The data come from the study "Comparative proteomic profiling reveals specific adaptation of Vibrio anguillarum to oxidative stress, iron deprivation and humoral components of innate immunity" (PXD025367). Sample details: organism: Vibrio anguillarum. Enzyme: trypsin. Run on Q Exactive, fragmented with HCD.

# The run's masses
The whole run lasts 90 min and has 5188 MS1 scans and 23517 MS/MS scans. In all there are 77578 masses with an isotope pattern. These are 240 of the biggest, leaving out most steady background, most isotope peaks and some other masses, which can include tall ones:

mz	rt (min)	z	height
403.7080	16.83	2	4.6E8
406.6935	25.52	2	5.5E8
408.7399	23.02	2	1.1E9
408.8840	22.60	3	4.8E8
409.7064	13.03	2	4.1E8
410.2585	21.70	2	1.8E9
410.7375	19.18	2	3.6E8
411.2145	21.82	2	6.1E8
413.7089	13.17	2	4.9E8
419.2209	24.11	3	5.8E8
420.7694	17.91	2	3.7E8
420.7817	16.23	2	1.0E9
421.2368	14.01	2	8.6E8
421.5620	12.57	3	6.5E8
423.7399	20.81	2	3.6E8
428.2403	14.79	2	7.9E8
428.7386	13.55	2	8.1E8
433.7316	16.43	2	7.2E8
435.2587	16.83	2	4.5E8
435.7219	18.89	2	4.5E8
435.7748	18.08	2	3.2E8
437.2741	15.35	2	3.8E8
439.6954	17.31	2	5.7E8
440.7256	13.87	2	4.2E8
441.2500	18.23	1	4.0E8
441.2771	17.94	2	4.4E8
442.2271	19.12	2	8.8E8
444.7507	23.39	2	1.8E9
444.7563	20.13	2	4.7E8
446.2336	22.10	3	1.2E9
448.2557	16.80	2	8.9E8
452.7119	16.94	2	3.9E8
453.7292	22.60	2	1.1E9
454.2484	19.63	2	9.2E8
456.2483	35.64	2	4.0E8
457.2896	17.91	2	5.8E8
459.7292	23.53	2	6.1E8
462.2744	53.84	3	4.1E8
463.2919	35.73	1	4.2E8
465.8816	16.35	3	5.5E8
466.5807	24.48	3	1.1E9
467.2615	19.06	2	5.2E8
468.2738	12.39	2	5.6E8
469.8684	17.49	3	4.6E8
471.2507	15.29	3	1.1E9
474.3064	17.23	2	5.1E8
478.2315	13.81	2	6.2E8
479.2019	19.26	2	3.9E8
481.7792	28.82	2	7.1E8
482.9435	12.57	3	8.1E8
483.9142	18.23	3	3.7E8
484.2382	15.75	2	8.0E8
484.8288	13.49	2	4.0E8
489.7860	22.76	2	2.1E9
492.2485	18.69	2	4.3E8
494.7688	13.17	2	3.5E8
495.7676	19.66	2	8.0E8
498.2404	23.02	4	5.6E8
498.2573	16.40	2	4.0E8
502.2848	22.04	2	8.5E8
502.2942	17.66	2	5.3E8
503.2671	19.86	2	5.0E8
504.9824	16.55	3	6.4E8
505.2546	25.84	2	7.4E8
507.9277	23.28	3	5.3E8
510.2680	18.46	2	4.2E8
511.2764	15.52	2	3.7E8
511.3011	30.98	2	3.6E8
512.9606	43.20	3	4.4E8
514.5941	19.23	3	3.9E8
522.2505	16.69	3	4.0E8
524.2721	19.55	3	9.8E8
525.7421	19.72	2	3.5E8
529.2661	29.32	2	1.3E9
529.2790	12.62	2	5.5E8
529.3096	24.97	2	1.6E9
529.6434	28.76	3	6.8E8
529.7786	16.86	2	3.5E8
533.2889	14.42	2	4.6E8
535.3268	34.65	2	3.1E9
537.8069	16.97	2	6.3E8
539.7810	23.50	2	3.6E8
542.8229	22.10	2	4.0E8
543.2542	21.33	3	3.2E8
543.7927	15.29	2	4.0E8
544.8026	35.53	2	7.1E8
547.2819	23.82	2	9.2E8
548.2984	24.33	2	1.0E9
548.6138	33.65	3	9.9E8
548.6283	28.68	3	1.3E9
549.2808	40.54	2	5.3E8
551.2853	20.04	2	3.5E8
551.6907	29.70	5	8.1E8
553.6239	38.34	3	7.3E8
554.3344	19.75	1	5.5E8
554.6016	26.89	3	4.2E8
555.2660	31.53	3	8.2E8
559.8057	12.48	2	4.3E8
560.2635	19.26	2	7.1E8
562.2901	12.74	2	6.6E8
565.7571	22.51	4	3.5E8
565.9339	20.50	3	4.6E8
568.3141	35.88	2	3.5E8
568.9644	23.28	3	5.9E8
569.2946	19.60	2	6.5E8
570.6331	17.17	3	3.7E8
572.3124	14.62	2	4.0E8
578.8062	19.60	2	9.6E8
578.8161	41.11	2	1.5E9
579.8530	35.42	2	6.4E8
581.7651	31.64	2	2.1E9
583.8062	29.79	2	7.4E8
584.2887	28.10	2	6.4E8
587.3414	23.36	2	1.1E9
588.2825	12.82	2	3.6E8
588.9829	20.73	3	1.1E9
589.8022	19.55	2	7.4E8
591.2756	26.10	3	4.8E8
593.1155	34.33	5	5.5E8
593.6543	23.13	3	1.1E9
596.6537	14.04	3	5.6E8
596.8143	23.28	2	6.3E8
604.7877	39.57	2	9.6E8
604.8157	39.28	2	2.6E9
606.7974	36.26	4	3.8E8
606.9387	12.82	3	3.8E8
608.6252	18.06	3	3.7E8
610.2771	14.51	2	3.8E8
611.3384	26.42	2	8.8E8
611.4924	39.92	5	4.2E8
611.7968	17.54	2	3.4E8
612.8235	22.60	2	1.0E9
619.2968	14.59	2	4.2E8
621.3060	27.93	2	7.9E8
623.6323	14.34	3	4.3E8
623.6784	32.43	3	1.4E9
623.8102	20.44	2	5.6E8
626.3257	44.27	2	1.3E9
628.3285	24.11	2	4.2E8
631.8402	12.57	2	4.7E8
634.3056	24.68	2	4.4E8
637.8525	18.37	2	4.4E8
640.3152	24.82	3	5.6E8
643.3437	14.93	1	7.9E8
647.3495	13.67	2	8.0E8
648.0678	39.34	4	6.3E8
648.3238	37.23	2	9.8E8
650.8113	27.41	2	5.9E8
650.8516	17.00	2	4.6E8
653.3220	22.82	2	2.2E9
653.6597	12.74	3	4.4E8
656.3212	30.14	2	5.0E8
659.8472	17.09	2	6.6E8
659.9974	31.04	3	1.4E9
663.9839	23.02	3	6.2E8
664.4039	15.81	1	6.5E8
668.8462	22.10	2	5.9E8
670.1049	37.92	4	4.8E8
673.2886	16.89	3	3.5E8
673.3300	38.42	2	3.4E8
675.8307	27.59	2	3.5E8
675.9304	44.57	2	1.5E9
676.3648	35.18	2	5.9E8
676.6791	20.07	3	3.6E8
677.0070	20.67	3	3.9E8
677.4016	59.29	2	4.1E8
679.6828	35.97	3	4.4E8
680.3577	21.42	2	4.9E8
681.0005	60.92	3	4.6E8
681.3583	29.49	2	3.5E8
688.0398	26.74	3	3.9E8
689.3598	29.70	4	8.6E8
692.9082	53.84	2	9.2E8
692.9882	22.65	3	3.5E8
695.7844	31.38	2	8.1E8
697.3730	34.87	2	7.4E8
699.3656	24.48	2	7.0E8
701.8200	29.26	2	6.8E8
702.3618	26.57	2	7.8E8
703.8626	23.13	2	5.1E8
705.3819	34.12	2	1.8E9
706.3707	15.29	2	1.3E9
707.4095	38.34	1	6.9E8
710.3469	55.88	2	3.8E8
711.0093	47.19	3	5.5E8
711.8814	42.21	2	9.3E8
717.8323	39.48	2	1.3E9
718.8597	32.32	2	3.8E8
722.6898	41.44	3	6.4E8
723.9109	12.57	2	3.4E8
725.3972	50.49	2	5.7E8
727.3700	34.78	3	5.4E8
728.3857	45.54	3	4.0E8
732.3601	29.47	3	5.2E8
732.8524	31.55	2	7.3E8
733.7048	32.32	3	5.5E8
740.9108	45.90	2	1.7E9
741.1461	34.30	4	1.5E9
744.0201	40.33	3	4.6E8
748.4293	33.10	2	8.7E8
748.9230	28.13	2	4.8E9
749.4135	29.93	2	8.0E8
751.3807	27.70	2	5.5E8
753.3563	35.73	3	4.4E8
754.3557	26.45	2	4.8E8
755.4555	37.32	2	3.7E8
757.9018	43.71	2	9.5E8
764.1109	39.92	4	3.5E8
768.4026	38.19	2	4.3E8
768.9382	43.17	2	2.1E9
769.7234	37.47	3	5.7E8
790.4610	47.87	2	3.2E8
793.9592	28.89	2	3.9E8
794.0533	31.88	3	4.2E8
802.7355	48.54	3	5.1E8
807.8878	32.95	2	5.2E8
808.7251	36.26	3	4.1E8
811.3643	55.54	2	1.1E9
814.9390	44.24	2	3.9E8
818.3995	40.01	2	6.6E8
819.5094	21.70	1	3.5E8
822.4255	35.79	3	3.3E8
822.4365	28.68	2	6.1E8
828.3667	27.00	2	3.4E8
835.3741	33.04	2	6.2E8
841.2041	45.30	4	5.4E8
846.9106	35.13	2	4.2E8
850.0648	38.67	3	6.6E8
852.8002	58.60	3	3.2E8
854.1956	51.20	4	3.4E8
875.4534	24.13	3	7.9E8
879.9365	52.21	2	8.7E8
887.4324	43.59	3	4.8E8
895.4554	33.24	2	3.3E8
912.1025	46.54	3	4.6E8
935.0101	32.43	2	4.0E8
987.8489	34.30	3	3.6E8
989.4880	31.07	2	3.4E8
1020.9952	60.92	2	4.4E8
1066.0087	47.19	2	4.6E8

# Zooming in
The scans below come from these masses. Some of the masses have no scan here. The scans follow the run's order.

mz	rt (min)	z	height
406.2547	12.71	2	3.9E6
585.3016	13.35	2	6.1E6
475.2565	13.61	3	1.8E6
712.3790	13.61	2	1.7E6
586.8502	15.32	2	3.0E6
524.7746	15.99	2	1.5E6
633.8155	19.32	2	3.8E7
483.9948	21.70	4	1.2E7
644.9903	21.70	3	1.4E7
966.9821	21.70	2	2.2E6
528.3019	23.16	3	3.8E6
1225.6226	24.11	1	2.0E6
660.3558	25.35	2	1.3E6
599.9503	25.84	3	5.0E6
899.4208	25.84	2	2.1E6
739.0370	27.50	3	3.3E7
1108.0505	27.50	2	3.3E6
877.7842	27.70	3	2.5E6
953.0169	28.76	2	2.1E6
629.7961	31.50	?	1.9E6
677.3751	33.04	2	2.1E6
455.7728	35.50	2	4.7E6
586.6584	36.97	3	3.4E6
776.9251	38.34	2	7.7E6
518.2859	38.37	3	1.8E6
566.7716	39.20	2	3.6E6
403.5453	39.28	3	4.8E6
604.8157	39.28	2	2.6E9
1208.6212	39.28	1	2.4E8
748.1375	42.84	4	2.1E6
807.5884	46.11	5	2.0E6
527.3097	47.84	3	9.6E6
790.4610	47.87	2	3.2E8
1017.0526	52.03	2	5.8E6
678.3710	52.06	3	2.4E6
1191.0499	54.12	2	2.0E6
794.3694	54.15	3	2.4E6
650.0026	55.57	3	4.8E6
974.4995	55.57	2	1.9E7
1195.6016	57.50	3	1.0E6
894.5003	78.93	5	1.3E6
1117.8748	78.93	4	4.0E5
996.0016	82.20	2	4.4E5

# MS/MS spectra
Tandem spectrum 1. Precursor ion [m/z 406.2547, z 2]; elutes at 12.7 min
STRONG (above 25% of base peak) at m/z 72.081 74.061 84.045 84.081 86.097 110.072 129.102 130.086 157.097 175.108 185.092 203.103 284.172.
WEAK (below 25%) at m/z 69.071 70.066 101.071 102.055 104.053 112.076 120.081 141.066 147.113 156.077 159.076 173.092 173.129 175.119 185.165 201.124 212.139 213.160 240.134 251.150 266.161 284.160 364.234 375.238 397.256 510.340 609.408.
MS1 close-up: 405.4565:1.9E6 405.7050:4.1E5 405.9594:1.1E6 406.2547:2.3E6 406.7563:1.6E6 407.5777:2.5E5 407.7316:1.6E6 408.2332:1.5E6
Peaks accounted for: y1 at 147.11, y2 at 284.17, y3 at 397.26, y4 at 510.34, y5 at 609.41, b2 at 203.10, y1-H2O at 129.10, y1-NH3 at 130.09, y2-H2O at 266.16, b2-H2O at 185.09, b3-H2O at 284.16, a1 at 74.06, a2 at 175.11, TV-CO internal at 173.13, VI-CO internal at 185.17, TV internal at 201.12, VI internal at 213.16, LH internal at 251.15, ILH internal at 364.23, immonium V at 72.08, immonium K-NH3 at 84.08, immonium L/I at 86.10, immonium H at 110.07
First choice: TTVILHK
Assignment confidence: confident

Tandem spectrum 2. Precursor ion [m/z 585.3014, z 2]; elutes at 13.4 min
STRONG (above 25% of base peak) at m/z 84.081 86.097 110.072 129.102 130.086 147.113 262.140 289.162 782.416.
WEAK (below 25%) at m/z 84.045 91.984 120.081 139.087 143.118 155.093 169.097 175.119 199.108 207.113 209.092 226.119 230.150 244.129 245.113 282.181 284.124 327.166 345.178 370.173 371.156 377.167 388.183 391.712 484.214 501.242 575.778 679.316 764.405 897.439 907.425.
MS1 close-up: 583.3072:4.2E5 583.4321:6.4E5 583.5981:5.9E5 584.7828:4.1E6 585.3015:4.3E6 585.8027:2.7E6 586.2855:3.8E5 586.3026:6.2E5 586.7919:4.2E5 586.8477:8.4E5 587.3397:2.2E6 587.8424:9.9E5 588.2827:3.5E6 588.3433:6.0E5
Peaks accounted for: y1 at 175.12, y2 at 289.16, y4 at 501.24, y7 at 782.42, y7^2 at 391.71, y8 at 897.44, b3 at 388.18, y4-NH3 at 484.21, y7-H2O at 764.41, b3-H2O at 370.17, b3-NH3 at 371.16, PAI internal at 282.18, DPA internal at 284.12, immonium K-NH3 at 84.08, immonium L/I at 86.10
First choice: (+43.01)-TKDPAIPDNR
Assignment confidence: leaning

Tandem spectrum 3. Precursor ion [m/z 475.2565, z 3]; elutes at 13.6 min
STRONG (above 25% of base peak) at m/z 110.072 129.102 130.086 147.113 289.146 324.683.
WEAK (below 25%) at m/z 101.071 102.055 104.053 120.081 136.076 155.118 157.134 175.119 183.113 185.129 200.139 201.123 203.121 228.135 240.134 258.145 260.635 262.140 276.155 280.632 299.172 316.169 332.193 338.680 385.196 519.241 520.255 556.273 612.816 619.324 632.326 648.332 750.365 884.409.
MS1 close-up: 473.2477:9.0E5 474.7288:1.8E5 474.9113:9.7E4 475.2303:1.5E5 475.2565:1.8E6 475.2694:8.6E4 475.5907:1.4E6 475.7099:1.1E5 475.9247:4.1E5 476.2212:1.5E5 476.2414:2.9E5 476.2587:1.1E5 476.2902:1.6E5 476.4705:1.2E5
Peaks accounted for: y1 at 147.11, y2 at 276.16, y4 at 519.24, y5 at 632.33, y6^2 at 385.20, y7 at 884.41, y9^2 at 556.27, y10^2 at 612.82, y11^2 at 648.33, b2 at 200.14, y1-H2O at 129.10, y1-NH3 at 130.09, y2-H2O at 258.15, b2-NH3 at 183.11, ALN internal at 299.17, immonium E at 102.06, immonium H at 110.07
First choice: KALNIDHLNEEK
Assignment confidence: confident

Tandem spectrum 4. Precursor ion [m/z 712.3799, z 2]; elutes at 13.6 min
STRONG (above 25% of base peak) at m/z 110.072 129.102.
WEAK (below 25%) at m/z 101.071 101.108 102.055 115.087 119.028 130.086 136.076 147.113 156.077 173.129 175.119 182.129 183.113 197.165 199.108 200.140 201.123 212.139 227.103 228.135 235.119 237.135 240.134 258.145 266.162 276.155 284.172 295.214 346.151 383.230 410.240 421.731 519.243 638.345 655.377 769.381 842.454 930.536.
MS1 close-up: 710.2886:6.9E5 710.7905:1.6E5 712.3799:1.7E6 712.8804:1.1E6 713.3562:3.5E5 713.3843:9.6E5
Same neutral mass as scan 3, in a different charge state and at about the same time. Recurring here: scan 3's b2, y1, y2 and y4.
Peaks accounted for: y1 at 147.11, y2 at 276.16, y4 at 519.24, y6 at 769.38, b2 at 200.14, b6 at 655.38, y1-H2O at 129.10, y1-NH3 at 130.09, y2-H2O at 258.15, b2-H2O at 182.13, b2-NH3 at 183.11, b3-H2O at 295.21, b4-NH3 at 410.24, b6-NH3 at 638.35, a1 at 101.11, LN internal at 228.14, immonium E at 102.06, immonium H at 110.07
First choice: KALNIDHLNEEK
Assignment confidence: fairly confident

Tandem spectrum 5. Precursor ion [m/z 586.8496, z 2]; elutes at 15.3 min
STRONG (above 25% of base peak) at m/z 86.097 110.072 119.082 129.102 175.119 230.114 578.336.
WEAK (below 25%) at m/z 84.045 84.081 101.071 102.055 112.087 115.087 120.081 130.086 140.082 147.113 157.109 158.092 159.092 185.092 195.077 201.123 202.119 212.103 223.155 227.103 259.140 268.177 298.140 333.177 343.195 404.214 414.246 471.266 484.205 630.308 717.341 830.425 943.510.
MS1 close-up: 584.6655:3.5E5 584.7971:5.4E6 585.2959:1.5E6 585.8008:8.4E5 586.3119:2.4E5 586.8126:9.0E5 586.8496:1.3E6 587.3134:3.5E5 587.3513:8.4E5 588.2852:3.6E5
Peaks accounted for: y1 at 175.12, b3 at 414.25, y1-H2O at 157.11, y1-NH3 at 158.09, y2-NH3 at 259.14, b2-NH3 at 268.18, prec-NH3^2 at 578.34, immonium E-H2O at 84.05, immonium K-NH3 at 84.08, immonium L/I at 86.10, immonium E at 102.06, immonium R-NH3 at 112.09, immonium W at 159.09
First choice: RKEIWLATR
Assignment confidence: fairly confident

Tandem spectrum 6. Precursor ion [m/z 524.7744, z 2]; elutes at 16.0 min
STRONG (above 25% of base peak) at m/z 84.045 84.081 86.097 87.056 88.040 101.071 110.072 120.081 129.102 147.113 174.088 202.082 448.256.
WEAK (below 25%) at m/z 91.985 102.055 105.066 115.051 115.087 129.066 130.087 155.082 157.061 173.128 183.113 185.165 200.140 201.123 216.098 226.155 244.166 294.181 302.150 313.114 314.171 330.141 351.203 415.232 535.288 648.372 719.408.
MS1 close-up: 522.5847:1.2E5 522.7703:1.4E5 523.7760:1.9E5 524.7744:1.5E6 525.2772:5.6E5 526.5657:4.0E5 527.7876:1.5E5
Peaks accounted for: y1 at 147.11, y2 at 294.18, y3 at 351.20, y4 at 448.26, y5 at 535.29, y6 at 648.37, y7 at 719.41, b2 at 202.08, b3 at 330.14, y1-H2O at 129.10, y1-NH3 at 130.09, y8-H2O^2 at 415.23, b3-NH3 at 313.11, a1 at 87.06, a2 at 174.09, a3 at 302.15, PG internal at 155.08, LS-CO internal at 173.13, LS-H2O internal at 183.11, LS internal at 201.12, SQ internal at 216.10, immonium Q-NH3 at 84.05, immonium K-NH3 at 84.08, immonium L/I at 86.10, immonium Q at 101.07, immonium F at 120.08
First choice: NSQALSPGFK
Assignment confidence: confident

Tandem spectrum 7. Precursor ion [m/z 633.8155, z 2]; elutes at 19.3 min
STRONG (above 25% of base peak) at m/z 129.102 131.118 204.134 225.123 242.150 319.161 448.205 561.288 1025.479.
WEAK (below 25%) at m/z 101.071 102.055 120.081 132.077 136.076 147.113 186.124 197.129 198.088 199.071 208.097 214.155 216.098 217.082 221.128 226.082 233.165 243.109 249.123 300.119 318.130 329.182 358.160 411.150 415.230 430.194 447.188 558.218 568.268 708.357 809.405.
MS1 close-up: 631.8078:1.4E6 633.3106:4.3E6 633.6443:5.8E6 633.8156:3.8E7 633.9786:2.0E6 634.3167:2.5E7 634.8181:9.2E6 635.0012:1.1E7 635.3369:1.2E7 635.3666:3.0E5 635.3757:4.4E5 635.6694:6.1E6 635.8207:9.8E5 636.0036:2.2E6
Peaks accounted for: y1 at 147.11, y2 at 204.13, y3 at 319.16, y4 at 448.21, y5 at 561.29, y6 at 708.36, y7 at 809.41, y9 at 1025.48, b2 at 242.15, b3 at 329.18, y1-H2O at 129.10, y2-H2O at 186.12, y4-H2O at 430.19, y10-H2O^2 at 568.27, b2-NH3 at 225.12, a2 at 214.16, QS-H2O internal at 198.09, SE-H2O internal at 199.07, QS internal at 216.10, SE internal at 217.08, TF-CO internal at 221.13, TF internal at 249.12, SET-H2O internal at 300.12, SET internal at 318.13, LED internal at 358.16, immonium Q at 101.07, immonium E at 102.06, immonium F at 120.08
First choice: IQSETFLEDGK
Assignment confidence: leaning
Close rivals: IQSETFIEDGK (doubtful)
These differ only by I and L, which have the same mass.

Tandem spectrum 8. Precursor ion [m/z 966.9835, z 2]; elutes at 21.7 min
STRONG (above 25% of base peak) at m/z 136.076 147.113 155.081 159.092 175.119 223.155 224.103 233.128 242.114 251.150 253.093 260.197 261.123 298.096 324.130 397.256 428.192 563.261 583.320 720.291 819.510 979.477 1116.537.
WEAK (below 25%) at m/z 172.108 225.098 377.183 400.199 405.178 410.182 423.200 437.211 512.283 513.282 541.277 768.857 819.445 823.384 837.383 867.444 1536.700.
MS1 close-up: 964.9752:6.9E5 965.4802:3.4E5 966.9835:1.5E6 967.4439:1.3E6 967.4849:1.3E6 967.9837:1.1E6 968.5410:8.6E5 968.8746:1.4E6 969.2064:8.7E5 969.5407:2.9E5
Peaks accounted for: y1 at 147.11, y2 at 260.20, y3 at 397.26, y4 at 512.28, y5 at 583.32, y7 at 819.45, y8 at 979.48, y9 at 1116.54, b2 at 261.12, b4 at 405.18, b13 at 1536.70, b13^2 at 768.86, b14^2 at 837.38, a2 at 233.13, a4 at 377.18, PG internal at 155.08, LH-CO internal at 223.16, PGS-H2O internal at 224.10, DH-CO internal at 225.10, PGS internal at 242.11, LH internal at 251.15, DH internal at 253.09, HC(+57.02) internal at 298.10, ADH internal at 324.13, HVAD internal at 423.20, PGSW internal at 428.19, ADHI internal at 437.21, PGSWL internal at 541.28, immonium Y at 136.08, immonium W at 159.09
First choice: YPGSWLLHC(+57.02)HVADHIK
Assignment confidence: confident

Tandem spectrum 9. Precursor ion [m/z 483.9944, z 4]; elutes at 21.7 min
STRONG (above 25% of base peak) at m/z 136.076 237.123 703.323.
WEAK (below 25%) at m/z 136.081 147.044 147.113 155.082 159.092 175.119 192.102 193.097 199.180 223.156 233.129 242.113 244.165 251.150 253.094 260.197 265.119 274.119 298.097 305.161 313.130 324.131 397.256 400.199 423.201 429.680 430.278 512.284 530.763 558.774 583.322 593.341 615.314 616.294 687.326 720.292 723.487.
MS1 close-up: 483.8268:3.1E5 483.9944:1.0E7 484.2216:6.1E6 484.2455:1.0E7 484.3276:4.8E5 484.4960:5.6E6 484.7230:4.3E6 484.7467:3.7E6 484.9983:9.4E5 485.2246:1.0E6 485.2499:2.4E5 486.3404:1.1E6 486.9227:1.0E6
Same neutral mass as scan 8, in a different charge state and at about the same time. The peaks in common include scan 8's y1, y2, y3, y4 and y5.
Peaks accounted for: y1 at 147.11, y2 at 260.20, y3 at 397.26, y4 at 512.28, y5 at 583.32, y9^2 at 558.77, y10^2 at 615.31, a2 at 233.13, PG internal at 155.08, LH-CO internal at 223.16, PGS internal at 242.11, LH internal at 251.15, DH internal at 253.09, SW internal at 274.12, HC(+57.02) internal at 298.10, ADH internal at 324.13, HVAD internal at 423.20, immonium Y at 136.08, immonium W at 159.09
First choice: YPGSWLLHC(+57.02)HVADHIK
Assignment confidence: fairly confident

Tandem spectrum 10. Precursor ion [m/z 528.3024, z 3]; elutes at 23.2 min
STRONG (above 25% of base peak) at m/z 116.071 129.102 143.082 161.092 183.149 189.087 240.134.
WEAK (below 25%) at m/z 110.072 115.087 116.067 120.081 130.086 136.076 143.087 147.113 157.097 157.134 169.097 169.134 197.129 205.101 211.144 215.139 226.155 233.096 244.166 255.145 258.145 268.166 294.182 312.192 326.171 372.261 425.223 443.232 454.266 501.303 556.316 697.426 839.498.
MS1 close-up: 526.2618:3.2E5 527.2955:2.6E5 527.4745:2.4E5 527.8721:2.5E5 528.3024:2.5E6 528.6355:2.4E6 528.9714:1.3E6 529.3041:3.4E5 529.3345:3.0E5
Peaks accounted for: y1 at 147.11, y2 at 244.17, y3 at 372.26, y4 at 501.30, y6 at 697.43, y8 at 839.50, b2 at 189.09, y1-H2O at 129.10, y1-NH3 at 130.09, y2-H2O at 226.16, a2 at 161.09, a3 at 258.15, AAP internal at 240.13, APV internal at 268.17, TPL-H2O internal at 294.18, TPL internal at 312.19, PVE internal at 326.17, PLTM internal at 443.23, PVEK internal at 454.27, PLTMI internal at 556.32
First choice: STPLTMIAAPVEKPK
Assignment confidence: confident

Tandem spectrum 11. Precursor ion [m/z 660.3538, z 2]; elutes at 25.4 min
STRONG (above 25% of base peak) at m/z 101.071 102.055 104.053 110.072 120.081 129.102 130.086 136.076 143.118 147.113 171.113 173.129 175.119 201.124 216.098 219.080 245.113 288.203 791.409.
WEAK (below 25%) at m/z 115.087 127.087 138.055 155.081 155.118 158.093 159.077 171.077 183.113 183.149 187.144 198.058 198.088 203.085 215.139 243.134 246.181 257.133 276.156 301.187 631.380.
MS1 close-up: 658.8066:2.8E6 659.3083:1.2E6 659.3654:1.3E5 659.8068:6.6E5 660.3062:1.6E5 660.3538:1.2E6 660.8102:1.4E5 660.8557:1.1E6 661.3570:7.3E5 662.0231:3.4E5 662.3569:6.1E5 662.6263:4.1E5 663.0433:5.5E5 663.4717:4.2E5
Peaks accounted for: y1 at 175.12, y2 at 288.20, y5 at 631.38, y6 at 791.41, b2 at 201.12, y1-NH3 at 158.09, b2-H2O at 183.11, a2 at 173.13, immonium E at 102.06
First choice: ISTGGIC(+57.02)TLEIR
Assignment confidence: fairly confident

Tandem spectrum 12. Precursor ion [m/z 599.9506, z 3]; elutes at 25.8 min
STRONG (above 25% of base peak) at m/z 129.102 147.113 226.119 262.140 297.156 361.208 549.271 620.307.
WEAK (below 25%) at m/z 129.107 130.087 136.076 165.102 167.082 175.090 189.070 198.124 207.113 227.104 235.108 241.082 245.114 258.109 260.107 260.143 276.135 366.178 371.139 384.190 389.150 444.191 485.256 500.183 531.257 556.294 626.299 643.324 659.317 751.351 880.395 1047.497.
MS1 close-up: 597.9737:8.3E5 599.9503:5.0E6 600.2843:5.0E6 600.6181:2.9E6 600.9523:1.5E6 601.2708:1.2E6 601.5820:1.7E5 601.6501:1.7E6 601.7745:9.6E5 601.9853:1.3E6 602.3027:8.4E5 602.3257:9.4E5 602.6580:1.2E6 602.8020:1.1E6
Peaks accounted for: y1 at 147.11, y2 at 262.14, y3 at 361.21, y5 at 549.27, y6 at 620.31, y7 at 751.35, y8 at 880.40, b2 at 260.14, b4 at 485.26, b5 at 556.29, b6 at 643.32, b9 at 1047.50, y1-H2O at 129.10, y1-NH3 at 130.09, y2-NH3 at 245.11, y5-H2O at 531.26, b6-NH3 at 626.30, GM internal at 189.07, PQ-CO internal at 198.12, SF-CO internal at 207.11, PQ internal at 226.12, SF internal at 235.11, QE internal at 258.11, MAG internal at 260.11, FQ internal at 276.14, PQA internal at 297.16, QEM-H2O internal at 371.14, PQAS internal at 384.19, QEM internal at 389.15, PQASFQ internal at 659.32
First choice: KMPQASFQEMAGMVDK
Assignment confidence: confident

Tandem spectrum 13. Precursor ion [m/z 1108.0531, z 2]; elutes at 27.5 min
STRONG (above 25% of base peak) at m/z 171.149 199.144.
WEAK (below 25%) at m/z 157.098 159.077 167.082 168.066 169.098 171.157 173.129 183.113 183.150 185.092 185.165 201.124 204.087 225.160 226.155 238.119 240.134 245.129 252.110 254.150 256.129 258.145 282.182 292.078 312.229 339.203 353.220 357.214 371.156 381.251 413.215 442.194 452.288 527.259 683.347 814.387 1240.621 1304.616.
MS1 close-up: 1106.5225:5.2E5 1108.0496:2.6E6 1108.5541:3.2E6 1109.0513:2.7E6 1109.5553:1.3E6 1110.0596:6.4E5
Peaks accounted for: y3 at 413.22, y4 at 527.26, y6 at 683.35, y7 at 814.39, y11 at 1304.62, b2 at 199.14, b3 at 312.23, y2-H2O at 258.15, y11-CH4SO at 1240.62, b4-H2O at 381.25, b5-H2O at 452.29, a2 at 171.15, GV internal at 157.10, SA internal at 159.08, PS-H2O internal at 167.08, AP internal at 169.10, IS-CO internal at 173.13, IS-H2O internal at 183.11, PS internal at 185.09, IS internal at 201.12, SAP-H2O internal at 238.12, NH internal at 252.11, SAP internal at 256.13, PSAD internal at 371.16, PSADA internal at 442.19
First choice: VVISAPSADAPM(+15.99)FVMGVNHEK
Assignment confidence: fairly confident

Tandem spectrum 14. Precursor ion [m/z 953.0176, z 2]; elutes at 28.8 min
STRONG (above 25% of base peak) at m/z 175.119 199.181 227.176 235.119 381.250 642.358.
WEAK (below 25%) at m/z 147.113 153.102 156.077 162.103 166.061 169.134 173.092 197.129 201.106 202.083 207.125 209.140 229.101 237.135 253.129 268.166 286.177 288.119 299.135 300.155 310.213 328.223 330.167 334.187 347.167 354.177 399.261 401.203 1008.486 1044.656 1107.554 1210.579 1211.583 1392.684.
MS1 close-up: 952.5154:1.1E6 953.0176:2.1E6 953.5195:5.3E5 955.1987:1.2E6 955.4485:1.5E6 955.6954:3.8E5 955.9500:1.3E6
Peaks accounted for: y1 at 175.12, y3 at 347.17, y6 at 642.36, y9 at 1008.49, y10 at 1107.55, y13 at 1392.68, b2 at 227.18, b3 at 328.22, b4 at 399.26, b3-H2O at 310.21, b4-H2O at 381.25, a2 at 199.18, PV-CO internal at 169.13, TA internal at 173.09, PV internal at 197.13, ITA-H2O internal at 268.17, ITA internal at 286.18, IGE internal at 300.16
First choice: LITAIGEVVNHDPVVGDR via the M+1 peak
Assignment confidence: confident

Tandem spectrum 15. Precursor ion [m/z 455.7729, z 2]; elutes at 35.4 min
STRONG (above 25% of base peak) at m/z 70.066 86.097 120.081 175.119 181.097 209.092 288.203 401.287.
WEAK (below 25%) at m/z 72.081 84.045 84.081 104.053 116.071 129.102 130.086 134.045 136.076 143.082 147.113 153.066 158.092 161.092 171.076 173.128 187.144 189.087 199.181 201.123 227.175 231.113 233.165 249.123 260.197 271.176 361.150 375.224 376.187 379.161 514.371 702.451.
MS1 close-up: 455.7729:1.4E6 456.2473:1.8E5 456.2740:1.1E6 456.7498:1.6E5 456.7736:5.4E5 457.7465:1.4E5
Peaks accounted for: y1 at 175.12, y2 at 288.20, y3 at 401.29, y4 at 514.37, y6 at 702.45, b2 at 209.09, y1-NH3 at 158.09, y2-NH3 at 271.18, b4-H2O at 379.16, a1 at 84.05, a2 at 181.10, ST-CO internal at 161.09, ST-H2O internal at 171.08, ST internal at 189.09, IL-CO internal at 199.18, IL internal at 227.18, immonium P at 70.07, immonium L/I at 86.10
First choice: (-17.03)-QPSTILLR
Assignment confidence: confident

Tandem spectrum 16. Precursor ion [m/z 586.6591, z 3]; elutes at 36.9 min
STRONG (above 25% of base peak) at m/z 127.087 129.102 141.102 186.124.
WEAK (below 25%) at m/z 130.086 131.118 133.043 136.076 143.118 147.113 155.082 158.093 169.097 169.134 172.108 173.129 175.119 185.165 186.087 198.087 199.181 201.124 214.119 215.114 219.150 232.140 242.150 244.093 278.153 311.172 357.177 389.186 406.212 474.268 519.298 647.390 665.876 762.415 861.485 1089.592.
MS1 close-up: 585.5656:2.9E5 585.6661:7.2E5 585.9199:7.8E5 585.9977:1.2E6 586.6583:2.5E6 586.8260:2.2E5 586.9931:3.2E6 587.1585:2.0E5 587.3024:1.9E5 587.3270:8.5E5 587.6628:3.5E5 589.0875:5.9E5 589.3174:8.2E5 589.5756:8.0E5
Peaks accounted for: y1 at 147.11, y2 at 278.15, y3 at 406.21, y4 at 519.30, y5 at 647.39, y6 at 762.42, y7 at 861.49, y9 at 1089.59, y11^2 at 665.88, y1-H2O at 129.10, y1-NH3 at 130.09, y3-NH3 at 389.19
First choice: N(+0.98)VGRLQDLVDKLQMK
Assignment confidence: tentative
Close rivals: NVGRLQ(+0.98)DLVDKLQMK (doubtful); NVGRLQDLVDKLQMK via the M+1 peak (doubtful)
Deamidation and a 13C precursor both add about 1 Da.

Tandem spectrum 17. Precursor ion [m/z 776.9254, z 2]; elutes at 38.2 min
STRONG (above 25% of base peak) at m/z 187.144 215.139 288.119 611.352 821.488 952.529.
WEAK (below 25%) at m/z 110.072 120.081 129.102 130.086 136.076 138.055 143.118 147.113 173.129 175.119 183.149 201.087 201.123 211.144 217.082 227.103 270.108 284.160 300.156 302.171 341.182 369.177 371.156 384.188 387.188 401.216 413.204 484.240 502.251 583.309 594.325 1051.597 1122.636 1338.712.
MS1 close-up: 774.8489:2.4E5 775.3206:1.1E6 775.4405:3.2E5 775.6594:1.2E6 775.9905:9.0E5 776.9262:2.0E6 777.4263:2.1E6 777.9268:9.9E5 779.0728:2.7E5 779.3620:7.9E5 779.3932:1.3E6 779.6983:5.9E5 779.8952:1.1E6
Peaks accounted for: y1 at 175.12, y3 at 401.22, y5 at 611.35, y7 at 821.49, y8 at 952.53, y9 at 1051.60, y10 at 1122.64, y12 at 1338.71, b2 at 215.14, b3 at 302.17, b5 at 502.25, y3-NH3 at 384.19, y5-NH3 at 594.33, b3-H2O at 284.16, b4-H2O at 413.20, b5-H2O at 484.24, b6-H2O at 583.31, a2 at 187.14, LS-CO internal at 173.13, PI-CO internal at 183.15, EA internal at 201.09, LS internal at 201.12, PI internal at 211.14, SE internal at 217.08, PE internal at 227.10, SEA-H2O internal at 270.11, SEA internal at 288.12, EAV internal at 300.16, SEAV internal at 387.19
First choice: TLSEAVMPIPLPER
Assignment confidence: confident

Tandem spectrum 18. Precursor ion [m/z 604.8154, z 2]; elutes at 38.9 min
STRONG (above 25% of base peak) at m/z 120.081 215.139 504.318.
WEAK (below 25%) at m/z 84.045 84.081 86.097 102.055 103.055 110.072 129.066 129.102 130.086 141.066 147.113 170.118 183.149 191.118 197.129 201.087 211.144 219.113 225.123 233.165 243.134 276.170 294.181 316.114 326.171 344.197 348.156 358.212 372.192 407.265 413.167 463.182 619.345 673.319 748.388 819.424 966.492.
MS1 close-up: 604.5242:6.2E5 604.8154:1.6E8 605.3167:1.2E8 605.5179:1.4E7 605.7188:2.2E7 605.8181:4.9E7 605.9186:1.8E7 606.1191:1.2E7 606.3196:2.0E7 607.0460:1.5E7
Peaks accounted for: y1 at 147.11, y2 at 294.18, y3 at 407.27, y4 at 504.32, y5 at 619.35, y6 at 748.39, y7 at 819.42, y8 at 966.49, b2 at 243.13, y1-H2O at 129.10, y1-NH3 at 130.09, y2-H2O at 276.17, b2-H2O at 225.12, b3-H2O at 372.19, a1 at 102.06, a2 at 215.14, PL-CO internal at 183.15, FA-CO internal at 191.12, AE internal at 201.09, PL internal at 211.14, FA internal at 219.11, AED internal at 316.11, DPL internal at 326.17, FAE internal at 348.16, PLF internal at 358.21, AEDP internal at 413.17, FAED internal at 463.18, immonium E-H2O at 84.05, immonium K-NH3 at 84.08, immonium L/I at 86.10, immonium F at 120.08
First choice: ELFAEDPLFK
Assignment confidence: confident

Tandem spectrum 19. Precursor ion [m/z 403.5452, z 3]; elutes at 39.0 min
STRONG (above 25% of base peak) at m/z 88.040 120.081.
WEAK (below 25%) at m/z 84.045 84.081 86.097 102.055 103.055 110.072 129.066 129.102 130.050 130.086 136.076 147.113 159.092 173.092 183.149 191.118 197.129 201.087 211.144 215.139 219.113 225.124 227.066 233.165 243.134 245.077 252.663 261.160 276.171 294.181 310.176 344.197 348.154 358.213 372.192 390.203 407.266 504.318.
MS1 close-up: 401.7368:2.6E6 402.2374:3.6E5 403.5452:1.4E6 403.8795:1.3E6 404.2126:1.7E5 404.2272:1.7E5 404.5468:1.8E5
Same neutral mass as scan 18, in a different charge state and at about the same time. Recurring here: scan 18's b2, y1, y2, y3 and y4.
Peaks accounted for: y1 at 147.11, y2 at 294.18, y3 at 407.27, y4 at 504.32, y4^2 at 252.66, y5^2 at 310.18, b2 at 243.13, b3 at 390.20, y1-H2O at 129.10, y1-NH3 at 130.09, y2-H2O at 276.17, b2-H2O at 225.12, b3-H2O at 372.19, a1 at 102.06, a2 at 215.14, AE-CO internal at 173.09, PL-CO internal at 183.15, FA-CO internal at 191.12, AE internal at 201.09, PL internal at 211.14, FA internal at 219.11, ED-H2O internal at 227.07, LF-CO internal at 233.17, ED internal at 245.08, LF internal at 261.16, FAE internal at 348.15, PLF internal at 358.21, immonium E-H2O at 84.05, immonium K-NH3 at 84.08, immonium L/I at 86.10, immonium D at 88.04, immonium F at 120.08
First choice: ELFAEDPLFK
Assignment confidence: confident

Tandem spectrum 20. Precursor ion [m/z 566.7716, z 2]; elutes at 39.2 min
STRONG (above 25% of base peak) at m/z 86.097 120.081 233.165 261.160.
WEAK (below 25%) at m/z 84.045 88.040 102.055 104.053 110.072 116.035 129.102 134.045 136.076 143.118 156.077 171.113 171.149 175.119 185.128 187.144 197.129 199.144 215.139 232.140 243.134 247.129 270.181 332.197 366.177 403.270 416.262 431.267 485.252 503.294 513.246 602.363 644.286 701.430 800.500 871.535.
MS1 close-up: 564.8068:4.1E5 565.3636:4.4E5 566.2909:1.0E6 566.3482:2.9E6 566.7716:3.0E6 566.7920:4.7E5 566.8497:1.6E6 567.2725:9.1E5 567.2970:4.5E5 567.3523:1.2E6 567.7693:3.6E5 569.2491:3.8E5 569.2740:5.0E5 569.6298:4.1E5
Peaks accounted for: y1 at 134.05, y2 at 247.13, b3 at 366.18, b4 at 513.25, b5 at 644.29, y1-H2O at 116.04, a4 at 485.25, LE-CO internal at 215.14, LE internal at 243.13, immonium E-H2O at 84.05, immonium L/I at 86.10, immonium D at 88.04, immonium E at 102.06, immonium M at 104.05, immonium H at 110.07, immonium F at 120.08
First choice: IDHFMLELD
Assignment confidence: leaning

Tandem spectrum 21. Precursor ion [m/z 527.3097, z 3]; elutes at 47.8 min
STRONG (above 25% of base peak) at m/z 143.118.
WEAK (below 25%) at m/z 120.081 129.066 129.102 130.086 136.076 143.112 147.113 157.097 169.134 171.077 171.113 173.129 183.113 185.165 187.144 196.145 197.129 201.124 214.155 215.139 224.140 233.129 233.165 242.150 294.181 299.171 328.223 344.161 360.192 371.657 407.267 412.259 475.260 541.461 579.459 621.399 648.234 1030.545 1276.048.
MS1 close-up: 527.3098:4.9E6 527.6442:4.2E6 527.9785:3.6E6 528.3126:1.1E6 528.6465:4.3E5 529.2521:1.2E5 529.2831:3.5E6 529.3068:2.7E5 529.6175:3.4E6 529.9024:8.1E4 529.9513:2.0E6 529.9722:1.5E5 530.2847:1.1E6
Peaks accounted for: y1 at 147.11, y2 at 294.18, y3 at 407.27, y5 at 621.40, b2 at 171.11, b3 at 299.17, b4 at 412.26, y1-H2O at 129.10, y1-NH3 at 130.09, a2 at 143.12, VT-CO internal at 173.13, VT-H2O internal at 183.11, TI-CO internal at 187.14, TI-H2O internal at 197.13, VT internal at 201.12, IQ-CO internal at 214.16, TI internal at 215.14, IQ internal at 242.15, TIL internal at 328.22, immonium F at 120.08, immonium Y at 136.08
First choice: GIQIVTSPYTILFK
Assignment confidence: confident

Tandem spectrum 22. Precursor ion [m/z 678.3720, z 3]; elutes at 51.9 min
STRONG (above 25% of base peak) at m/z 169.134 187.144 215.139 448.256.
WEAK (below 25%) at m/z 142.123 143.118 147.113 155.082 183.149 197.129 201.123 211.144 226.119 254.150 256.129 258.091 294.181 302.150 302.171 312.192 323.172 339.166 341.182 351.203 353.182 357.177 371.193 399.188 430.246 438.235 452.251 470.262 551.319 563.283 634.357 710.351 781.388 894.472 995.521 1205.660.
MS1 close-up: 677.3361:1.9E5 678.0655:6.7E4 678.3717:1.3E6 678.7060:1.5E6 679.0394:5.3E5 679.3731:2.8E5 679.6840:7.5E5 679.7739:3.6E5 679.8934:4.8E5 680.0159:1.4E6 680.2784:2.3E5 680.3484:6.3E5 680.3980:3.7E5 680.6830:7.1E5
Peaks accounted for: y1 at 147.11, y2 at 294.18, y3 at 351.20, y4 at 448.26, y5 at 563.28, y6 at 710.35, y7 at 781.39, y8 at 894.47, y9 at 995.52, y11 at 1205.66, b2 at 215.14, b3 at 302.17, y4-H2O at 430.25, b2-H2O at 197.13, b4-H2O at 371.19, b5-H2O at 470.26, a2 at 187.14, PG internal at 155.08, PL-CO internal at 183.15, IS internal at 201.12, PL internal at 211.14, PVG internal at 254.15, PGF internal at 302.15, PLT internal at 312.19, PVGS internal at 341.18, PVGSP internal at 438.24, PVGSPL internal at 551.32
First choice: TISSVPVGSPLTLAFDPGFK
Assignment confidence: confident

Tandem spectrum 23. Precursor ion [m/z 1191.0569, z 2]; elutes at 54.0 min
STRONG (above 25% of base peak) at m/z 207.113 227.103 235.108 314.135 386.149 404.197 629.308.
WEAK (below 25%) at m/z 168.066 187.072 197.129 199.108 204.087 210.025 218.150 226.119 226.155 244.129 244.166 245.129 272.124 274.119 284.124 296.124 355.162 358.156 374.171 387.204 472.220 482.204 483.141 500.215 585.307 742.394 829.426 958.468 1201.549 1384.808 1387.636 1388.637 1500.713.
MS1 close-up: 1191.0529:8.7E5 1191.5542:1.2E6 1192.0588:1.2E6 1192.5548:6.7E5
Peaks accounted for: y2 at 244.17, y3 at 404.20, y5 at 629.31, y6 at 742.39, y7 at 829.43, y8 at 958.47, y10 at 1201.55, y11 at 1387.64, y12 at 1500.71, b2 at 235.11, y2-H2O at 226.16, a2 at 207.11, PE-CO internal at 199.11, PQ internal at 226.12, PE internal at 227.10, FP internal at 245.13, SW internal at 274.12, PES-H2O internal at 296.12, PES internal at 314.14, FPE internal at 374.17, PQC(+57.02) internal at 386.15, SWL internal at 387.20, PESW internal at 500.22, y11 isotope at 1388.64
First choice: SFFPESWLWNEESLPQC(+57.02)PK
Assignment confidence: confident

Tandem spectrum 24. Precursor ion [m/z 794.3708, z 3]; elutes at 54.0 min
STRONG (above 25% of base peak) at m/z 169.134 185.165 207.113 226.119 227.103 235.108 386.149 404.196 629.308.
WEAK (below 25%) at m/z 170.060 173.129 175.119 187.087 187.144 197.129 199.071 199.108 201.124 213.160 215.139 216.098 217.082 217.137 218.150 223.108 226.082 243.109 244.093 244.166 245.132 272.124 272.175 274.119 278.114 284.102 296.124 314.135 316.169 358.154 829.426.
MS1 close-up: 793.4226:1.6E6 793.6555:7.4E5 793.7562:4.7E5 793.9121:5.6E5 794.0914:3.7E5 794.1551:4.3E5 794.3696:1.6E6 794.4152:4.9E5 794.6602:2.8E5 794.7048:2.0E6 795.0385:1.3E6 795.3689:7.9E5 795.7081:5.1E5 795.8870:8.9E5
The same neutral mass as scan 23, at another charge and at about the same time. The peaks in common include scan 23's b2, y2, y3, y5 and y7.
Peaks accounted for: y2 at 244.17, y3 at 404.20, y5 at 629.31, y7 at 829.43, b2 at 235.11, a2 at 207.11, PES-H2O internal at 296.12, PES internal at 314.14, PQC(+57.02) internal at 386.15
First choice: SFFPESWLWNEESLPQC(+57.02)PK
Assignment confidence: fairly confident

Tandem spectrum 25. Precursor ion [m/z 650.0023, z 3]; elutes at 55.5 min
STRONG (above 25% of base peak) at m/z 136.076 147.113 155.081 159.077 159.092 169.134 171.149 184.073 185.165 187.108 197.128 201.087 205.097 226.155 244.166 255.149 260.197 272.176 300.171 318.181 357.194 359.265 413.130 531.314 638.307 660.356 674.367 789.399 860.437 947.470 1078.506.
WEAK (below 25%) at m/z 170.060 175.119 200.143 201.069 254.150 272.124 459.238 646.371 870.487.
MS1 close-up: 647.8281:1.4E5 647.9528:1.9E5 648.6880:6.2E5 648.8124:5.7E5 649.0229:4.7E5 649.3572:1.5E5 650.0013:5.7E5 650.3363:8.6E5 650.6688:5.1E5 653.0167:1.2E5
Peaks accounted for: y1 at 147.11, y2 at 260.20, y3 at 359.27, y5 at 531.31, y6 at 660.36, y7 at 789.40, y8 at 860.44, y9 at 947.47, y10 at 1078.51, b2 at 300.17, b3 at 357.19, b6 at 674.37, b8 at 870.49, a2 at 272.18, a6 at 646.37, GP internal at 155.08, SA internal at 159.08, PV-CO internal at 169.13, PV internal at 197.13, AE internal at 201.09, GF internal at 205.10, GPV internal at 254.15, GDV internal at 272.12, LGF internal at 318.18, immonium W at 159.09
First choice: WLGFLGPVMSAEEGDVIK
Assignment confidence: confident

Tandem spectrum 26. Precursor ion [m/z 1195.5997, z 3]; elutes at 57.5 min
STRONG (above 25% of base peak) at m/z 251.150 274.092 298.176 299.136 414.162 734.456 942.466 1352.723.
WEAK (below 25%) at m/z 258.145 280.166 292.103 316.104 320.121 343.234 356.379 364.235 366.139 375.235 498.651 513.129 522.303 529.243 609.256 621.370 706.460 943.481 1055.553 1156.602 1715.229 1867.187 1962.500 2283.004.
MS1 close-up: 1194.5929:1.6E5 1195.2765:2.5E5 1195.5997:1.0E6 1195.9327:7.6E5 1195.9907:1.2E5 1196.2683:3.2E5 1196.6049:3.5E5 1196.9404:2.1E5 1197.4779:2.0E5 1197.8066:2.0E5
Peaks accounted for: y3 at 375.24, y4 at 522.30, y7 at 942.47, y8 at 1055.55, y9 at 1156.60, y11 at 1352.72, b3 at 258.15, b6 at 621.37, b7 at 734.46, a7 at 706.46, LSP-H2O internal at 280.17, LSP internal at 298.18, SPN internal at 299.14, IIH internal at 364.24, PNSD internal at 414.16, HIYD internal at 529.24
First choice: GSLIIHIYDLSPSPNSDYC(+57.02)VPVTLYQEFTVR via the M+1 peak
Assignment confidence: fairly confident
Close rivals: GSLIIHIYDLSPSPN(+0.98)SDYC(+57.02)VPVTLYQEFTVR (doubtful)
Deamidation and a 13C precursor both add about 1 Da.

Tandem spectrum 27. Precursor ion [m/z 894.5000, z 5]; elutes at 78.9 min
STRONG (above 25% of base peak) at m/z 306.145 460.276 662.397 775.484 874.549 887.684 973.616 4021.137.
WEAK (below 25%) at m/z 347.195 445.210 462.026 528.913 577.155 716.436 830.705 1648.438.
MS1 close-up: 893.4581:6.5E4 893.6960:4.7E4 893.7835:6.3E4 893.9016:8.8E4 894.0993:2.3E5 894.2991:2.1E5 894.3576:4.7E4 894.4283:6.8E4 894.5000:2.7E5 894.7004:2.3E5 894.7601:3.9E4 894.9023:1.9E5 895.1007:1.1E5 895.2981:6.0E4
Peaks accounted for: y3 at 347.20, y4 at 460.28, b6 at 662.40, b7 at 775.48, b8 at 874.55, b9 at 973.62, AAY internal at 306.15, FPAE internal at 445.21
First choice: ILAHNLIVVFAAYFPAEFTPEIHLSVDKFLQQVALALAEK via the M+2 peak
Assignment confidence: tentative

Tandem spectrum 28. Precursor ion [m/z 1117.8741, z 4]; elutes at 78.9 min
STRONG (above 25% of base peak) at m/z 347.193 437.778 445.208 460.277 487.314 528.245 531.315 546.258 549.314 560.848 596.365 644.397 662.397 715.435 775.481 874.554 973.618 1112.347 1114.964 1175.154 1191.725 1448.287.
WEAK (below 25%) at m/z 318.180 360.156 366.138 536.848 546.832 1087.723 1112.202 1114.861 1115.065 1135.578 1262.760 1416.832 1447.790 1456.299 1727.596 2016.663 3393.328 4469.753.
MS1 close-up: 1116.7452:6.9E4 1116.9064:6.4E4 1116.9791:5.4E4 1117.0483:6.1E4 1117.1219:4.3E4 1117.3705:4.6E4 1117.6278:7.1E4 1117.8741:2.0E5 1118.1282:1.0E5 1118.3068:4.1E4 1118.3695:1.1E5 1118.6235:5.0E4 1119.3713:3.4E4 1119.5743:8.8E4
Peaks accounted for: y3 at 347.19, y4 at 460.28, y5 at 531.32, y6 at 644.40, y7 at 715.44, y21^2 at 1175.15, y26^2 at 1447.79, b5 at 549.31, b6 at 662.40, b7 at 775.48, b8 at 874.55, b8^2 at 437.78, b9 at 973.62, b9^2 at 487.31, b10^2 at 560.85, b11 at 1191.73, b11^2 at 596.37, b12 at 1262.76, VFA internal at 318.18, FPAE internal at 445.21, PAEFT internal at 546.26, y26^2 isotope at 1448.29
First choice: ILAHNLIVVFAAYFPAEFTPEIHLSVDKFLQQVALALAEK via the M+2 peak
Assignment confidence: fairly confident

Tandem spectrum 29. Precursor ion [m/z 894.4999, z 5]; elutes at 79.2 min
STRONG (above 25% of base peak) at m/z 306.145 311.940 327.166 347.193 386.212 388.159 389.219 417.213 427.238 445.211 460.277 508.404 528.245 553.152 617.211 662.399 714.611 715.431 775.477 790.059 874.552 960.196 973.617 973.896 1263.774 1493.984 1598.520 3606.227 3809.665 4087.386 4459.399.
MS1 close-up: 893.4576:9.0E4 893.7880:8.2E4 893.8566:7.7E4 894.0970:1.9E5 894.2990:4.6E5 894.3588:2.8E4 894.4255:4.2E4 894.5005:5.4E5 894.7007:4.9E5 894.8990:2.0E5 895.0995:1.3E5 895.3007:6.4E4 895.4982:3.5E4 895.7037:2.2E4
Peaks accounted for: y3 at 347.19, y4 at 460.28, y7 at 715.43, b6 at 662.40, b7 at 775.48, b8 at 874.55, b9 at 973.62, AAY internal at 306.15, FLQ internal at 389.22, FPAE internal at 445.21
First choice: ILAHNLIVVFAAYFPAEFTPEIHLSVDKFLQQVALALAEK via the M+2 peak
Assignment confidence: tentative

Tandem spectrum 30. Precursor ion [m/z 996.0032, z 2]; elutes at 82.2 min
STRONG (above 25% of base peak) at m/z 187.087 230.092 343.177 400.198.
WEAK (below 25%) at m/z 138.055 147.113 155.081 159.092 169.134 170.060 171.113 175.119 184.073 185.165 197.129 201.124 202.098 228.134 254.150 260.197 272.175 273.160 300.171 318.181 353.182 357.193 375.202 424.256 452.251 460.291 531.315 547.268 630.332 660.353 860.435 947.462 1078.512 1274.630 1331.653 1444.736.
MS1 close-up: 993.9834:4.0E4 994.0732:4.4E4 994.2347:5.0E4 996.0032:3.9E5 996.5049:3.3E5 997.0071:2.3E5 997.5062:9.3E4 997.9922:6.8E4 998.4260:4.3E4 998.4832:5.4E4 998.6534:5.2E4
Against scan 25, the neutral mass is about 43.01 Da heavier. Shared peaks include that scan's y1, y2, y5, y8, y9 and y10. Moved by the same mass: scan 25's b2 to 343.18, b3 to 400.20.
Peaks accounted for: y1 at 147.11, y2 at 260.20, y5 at 531.32, y8 at 860.44, y9 at 947.46, y10 at 1078.51, y12 at 1274.63, y14 at 1444.74, b1 at 230.09, b2 at 343.18, b3 at 400.20, b4 at 547.27, b5 at 660.35, b12 at 1331.65, a1 at 202.10, GP internal at 155.08, PV-CO internal at 169.13, LG internal at 171.11, PV internal at 197.13, GPV internal at 254.15, LGF internal at 318.18, GFLG internal at 375.20, immonium W at 159.09
First choice: (+43.01)-WLGFLGPVMSAEEGDVIK
Assignment confidence: fairly confident

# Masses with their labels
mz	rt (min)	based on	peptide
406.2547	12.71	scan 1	TTVILHK
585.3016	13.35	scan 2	(+43.01)-TKDPAIPDNR (uncertain)
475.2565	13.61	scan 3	KALNIDHLNEEK
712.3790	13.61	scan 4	KALNIDHLNEEK
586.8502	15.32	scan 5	RKEIWLATR
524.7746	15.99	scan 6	NSQALSPGFK
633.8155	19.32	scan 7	IQSETFLEDGK (I or L uncertain)
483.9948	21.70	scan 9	YPGSWLLHC(+57.02)HVADHIK
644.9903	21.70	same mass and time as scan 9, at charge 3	YPGSWLLHC(+57.02)HVADHIK
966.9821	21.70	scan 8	YPGSWLLHC(+57.02)HVADHIK
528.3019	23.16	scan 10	STPLTMIAAPVEKPK
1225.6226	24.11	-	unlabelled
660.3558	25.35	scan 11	ISTGGIC(+57.02)TLEIR
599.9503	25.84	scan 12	KMPQASFQEMAGMVDK
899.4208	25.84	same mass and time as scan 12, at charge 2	KMPQASFQEMAGMVDK
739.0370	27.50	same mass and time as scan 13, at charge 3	VVISAPSADAPM(+15.99)FVMGVNHEK
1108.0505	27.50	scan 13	VVISAPSADAPM(+15.99)FVMGVNHEK
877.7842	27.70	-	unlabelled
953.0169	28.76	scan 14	LITAIGEVVNHDPVVGDR via the M+1 peak
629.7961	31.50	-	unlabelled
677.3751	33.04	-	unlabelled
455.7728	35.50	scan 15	(-17.03)-QPSTILLR
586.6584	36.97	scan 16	N(+0.98)VGRLQDLVDKLQMK (uncertain)
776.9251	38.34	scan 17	TLSEAVMPIPLPER
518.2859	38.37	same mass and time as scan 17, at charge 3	TLSEAVMPIPLPER
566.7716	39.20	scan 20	IDHFMLELD (uncertain)
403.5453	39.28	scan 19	ELFAEDPLFK
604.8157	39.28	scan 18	ELFAEDPLFK
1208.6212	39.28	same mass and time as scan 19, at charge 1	ELFAEDPLFK
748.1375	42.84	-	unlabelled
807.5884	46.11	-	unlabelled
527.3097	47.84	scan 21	GIQIVTSPYTILFK
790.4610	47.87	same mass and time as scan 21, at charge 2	GIQIVTSPYTILFK
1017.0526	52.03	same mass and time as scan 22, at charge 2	TISSVPVGSPLTLAFDPGFK
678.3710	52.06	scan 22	TISSVPVGSPLTLAFDPGFK
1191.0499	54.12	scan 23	SFFPESWLWNEESLPQC(+57.02)PK
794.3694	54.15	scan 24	SFFPESWLWNEESLPQC(+57.02)PK
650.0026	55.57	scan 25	WLGFLGPVMSAEEGDVIK
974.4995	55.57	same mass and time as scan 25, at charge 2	WLGFLGPVMSAEEGDVIK
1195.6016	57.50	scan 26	GSLIIHIYDLSPSPNSDYC(+57.02)VPVTLYQEFTVR via the M+1 peak
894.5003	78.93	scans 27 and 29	ILAHNLIVVFAAYFPAEFTPEIHLSVDKFLQQVALALAEK via the M+2 peak (uncertain)
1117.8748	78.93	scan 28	ILAHNLIVVFAAYFPAEFTPEIHLSVDKFLQQVALALAEK via the M+2 peak
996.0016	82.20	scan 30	(+43.01)-WLGFLGPVMSAEEGDVIK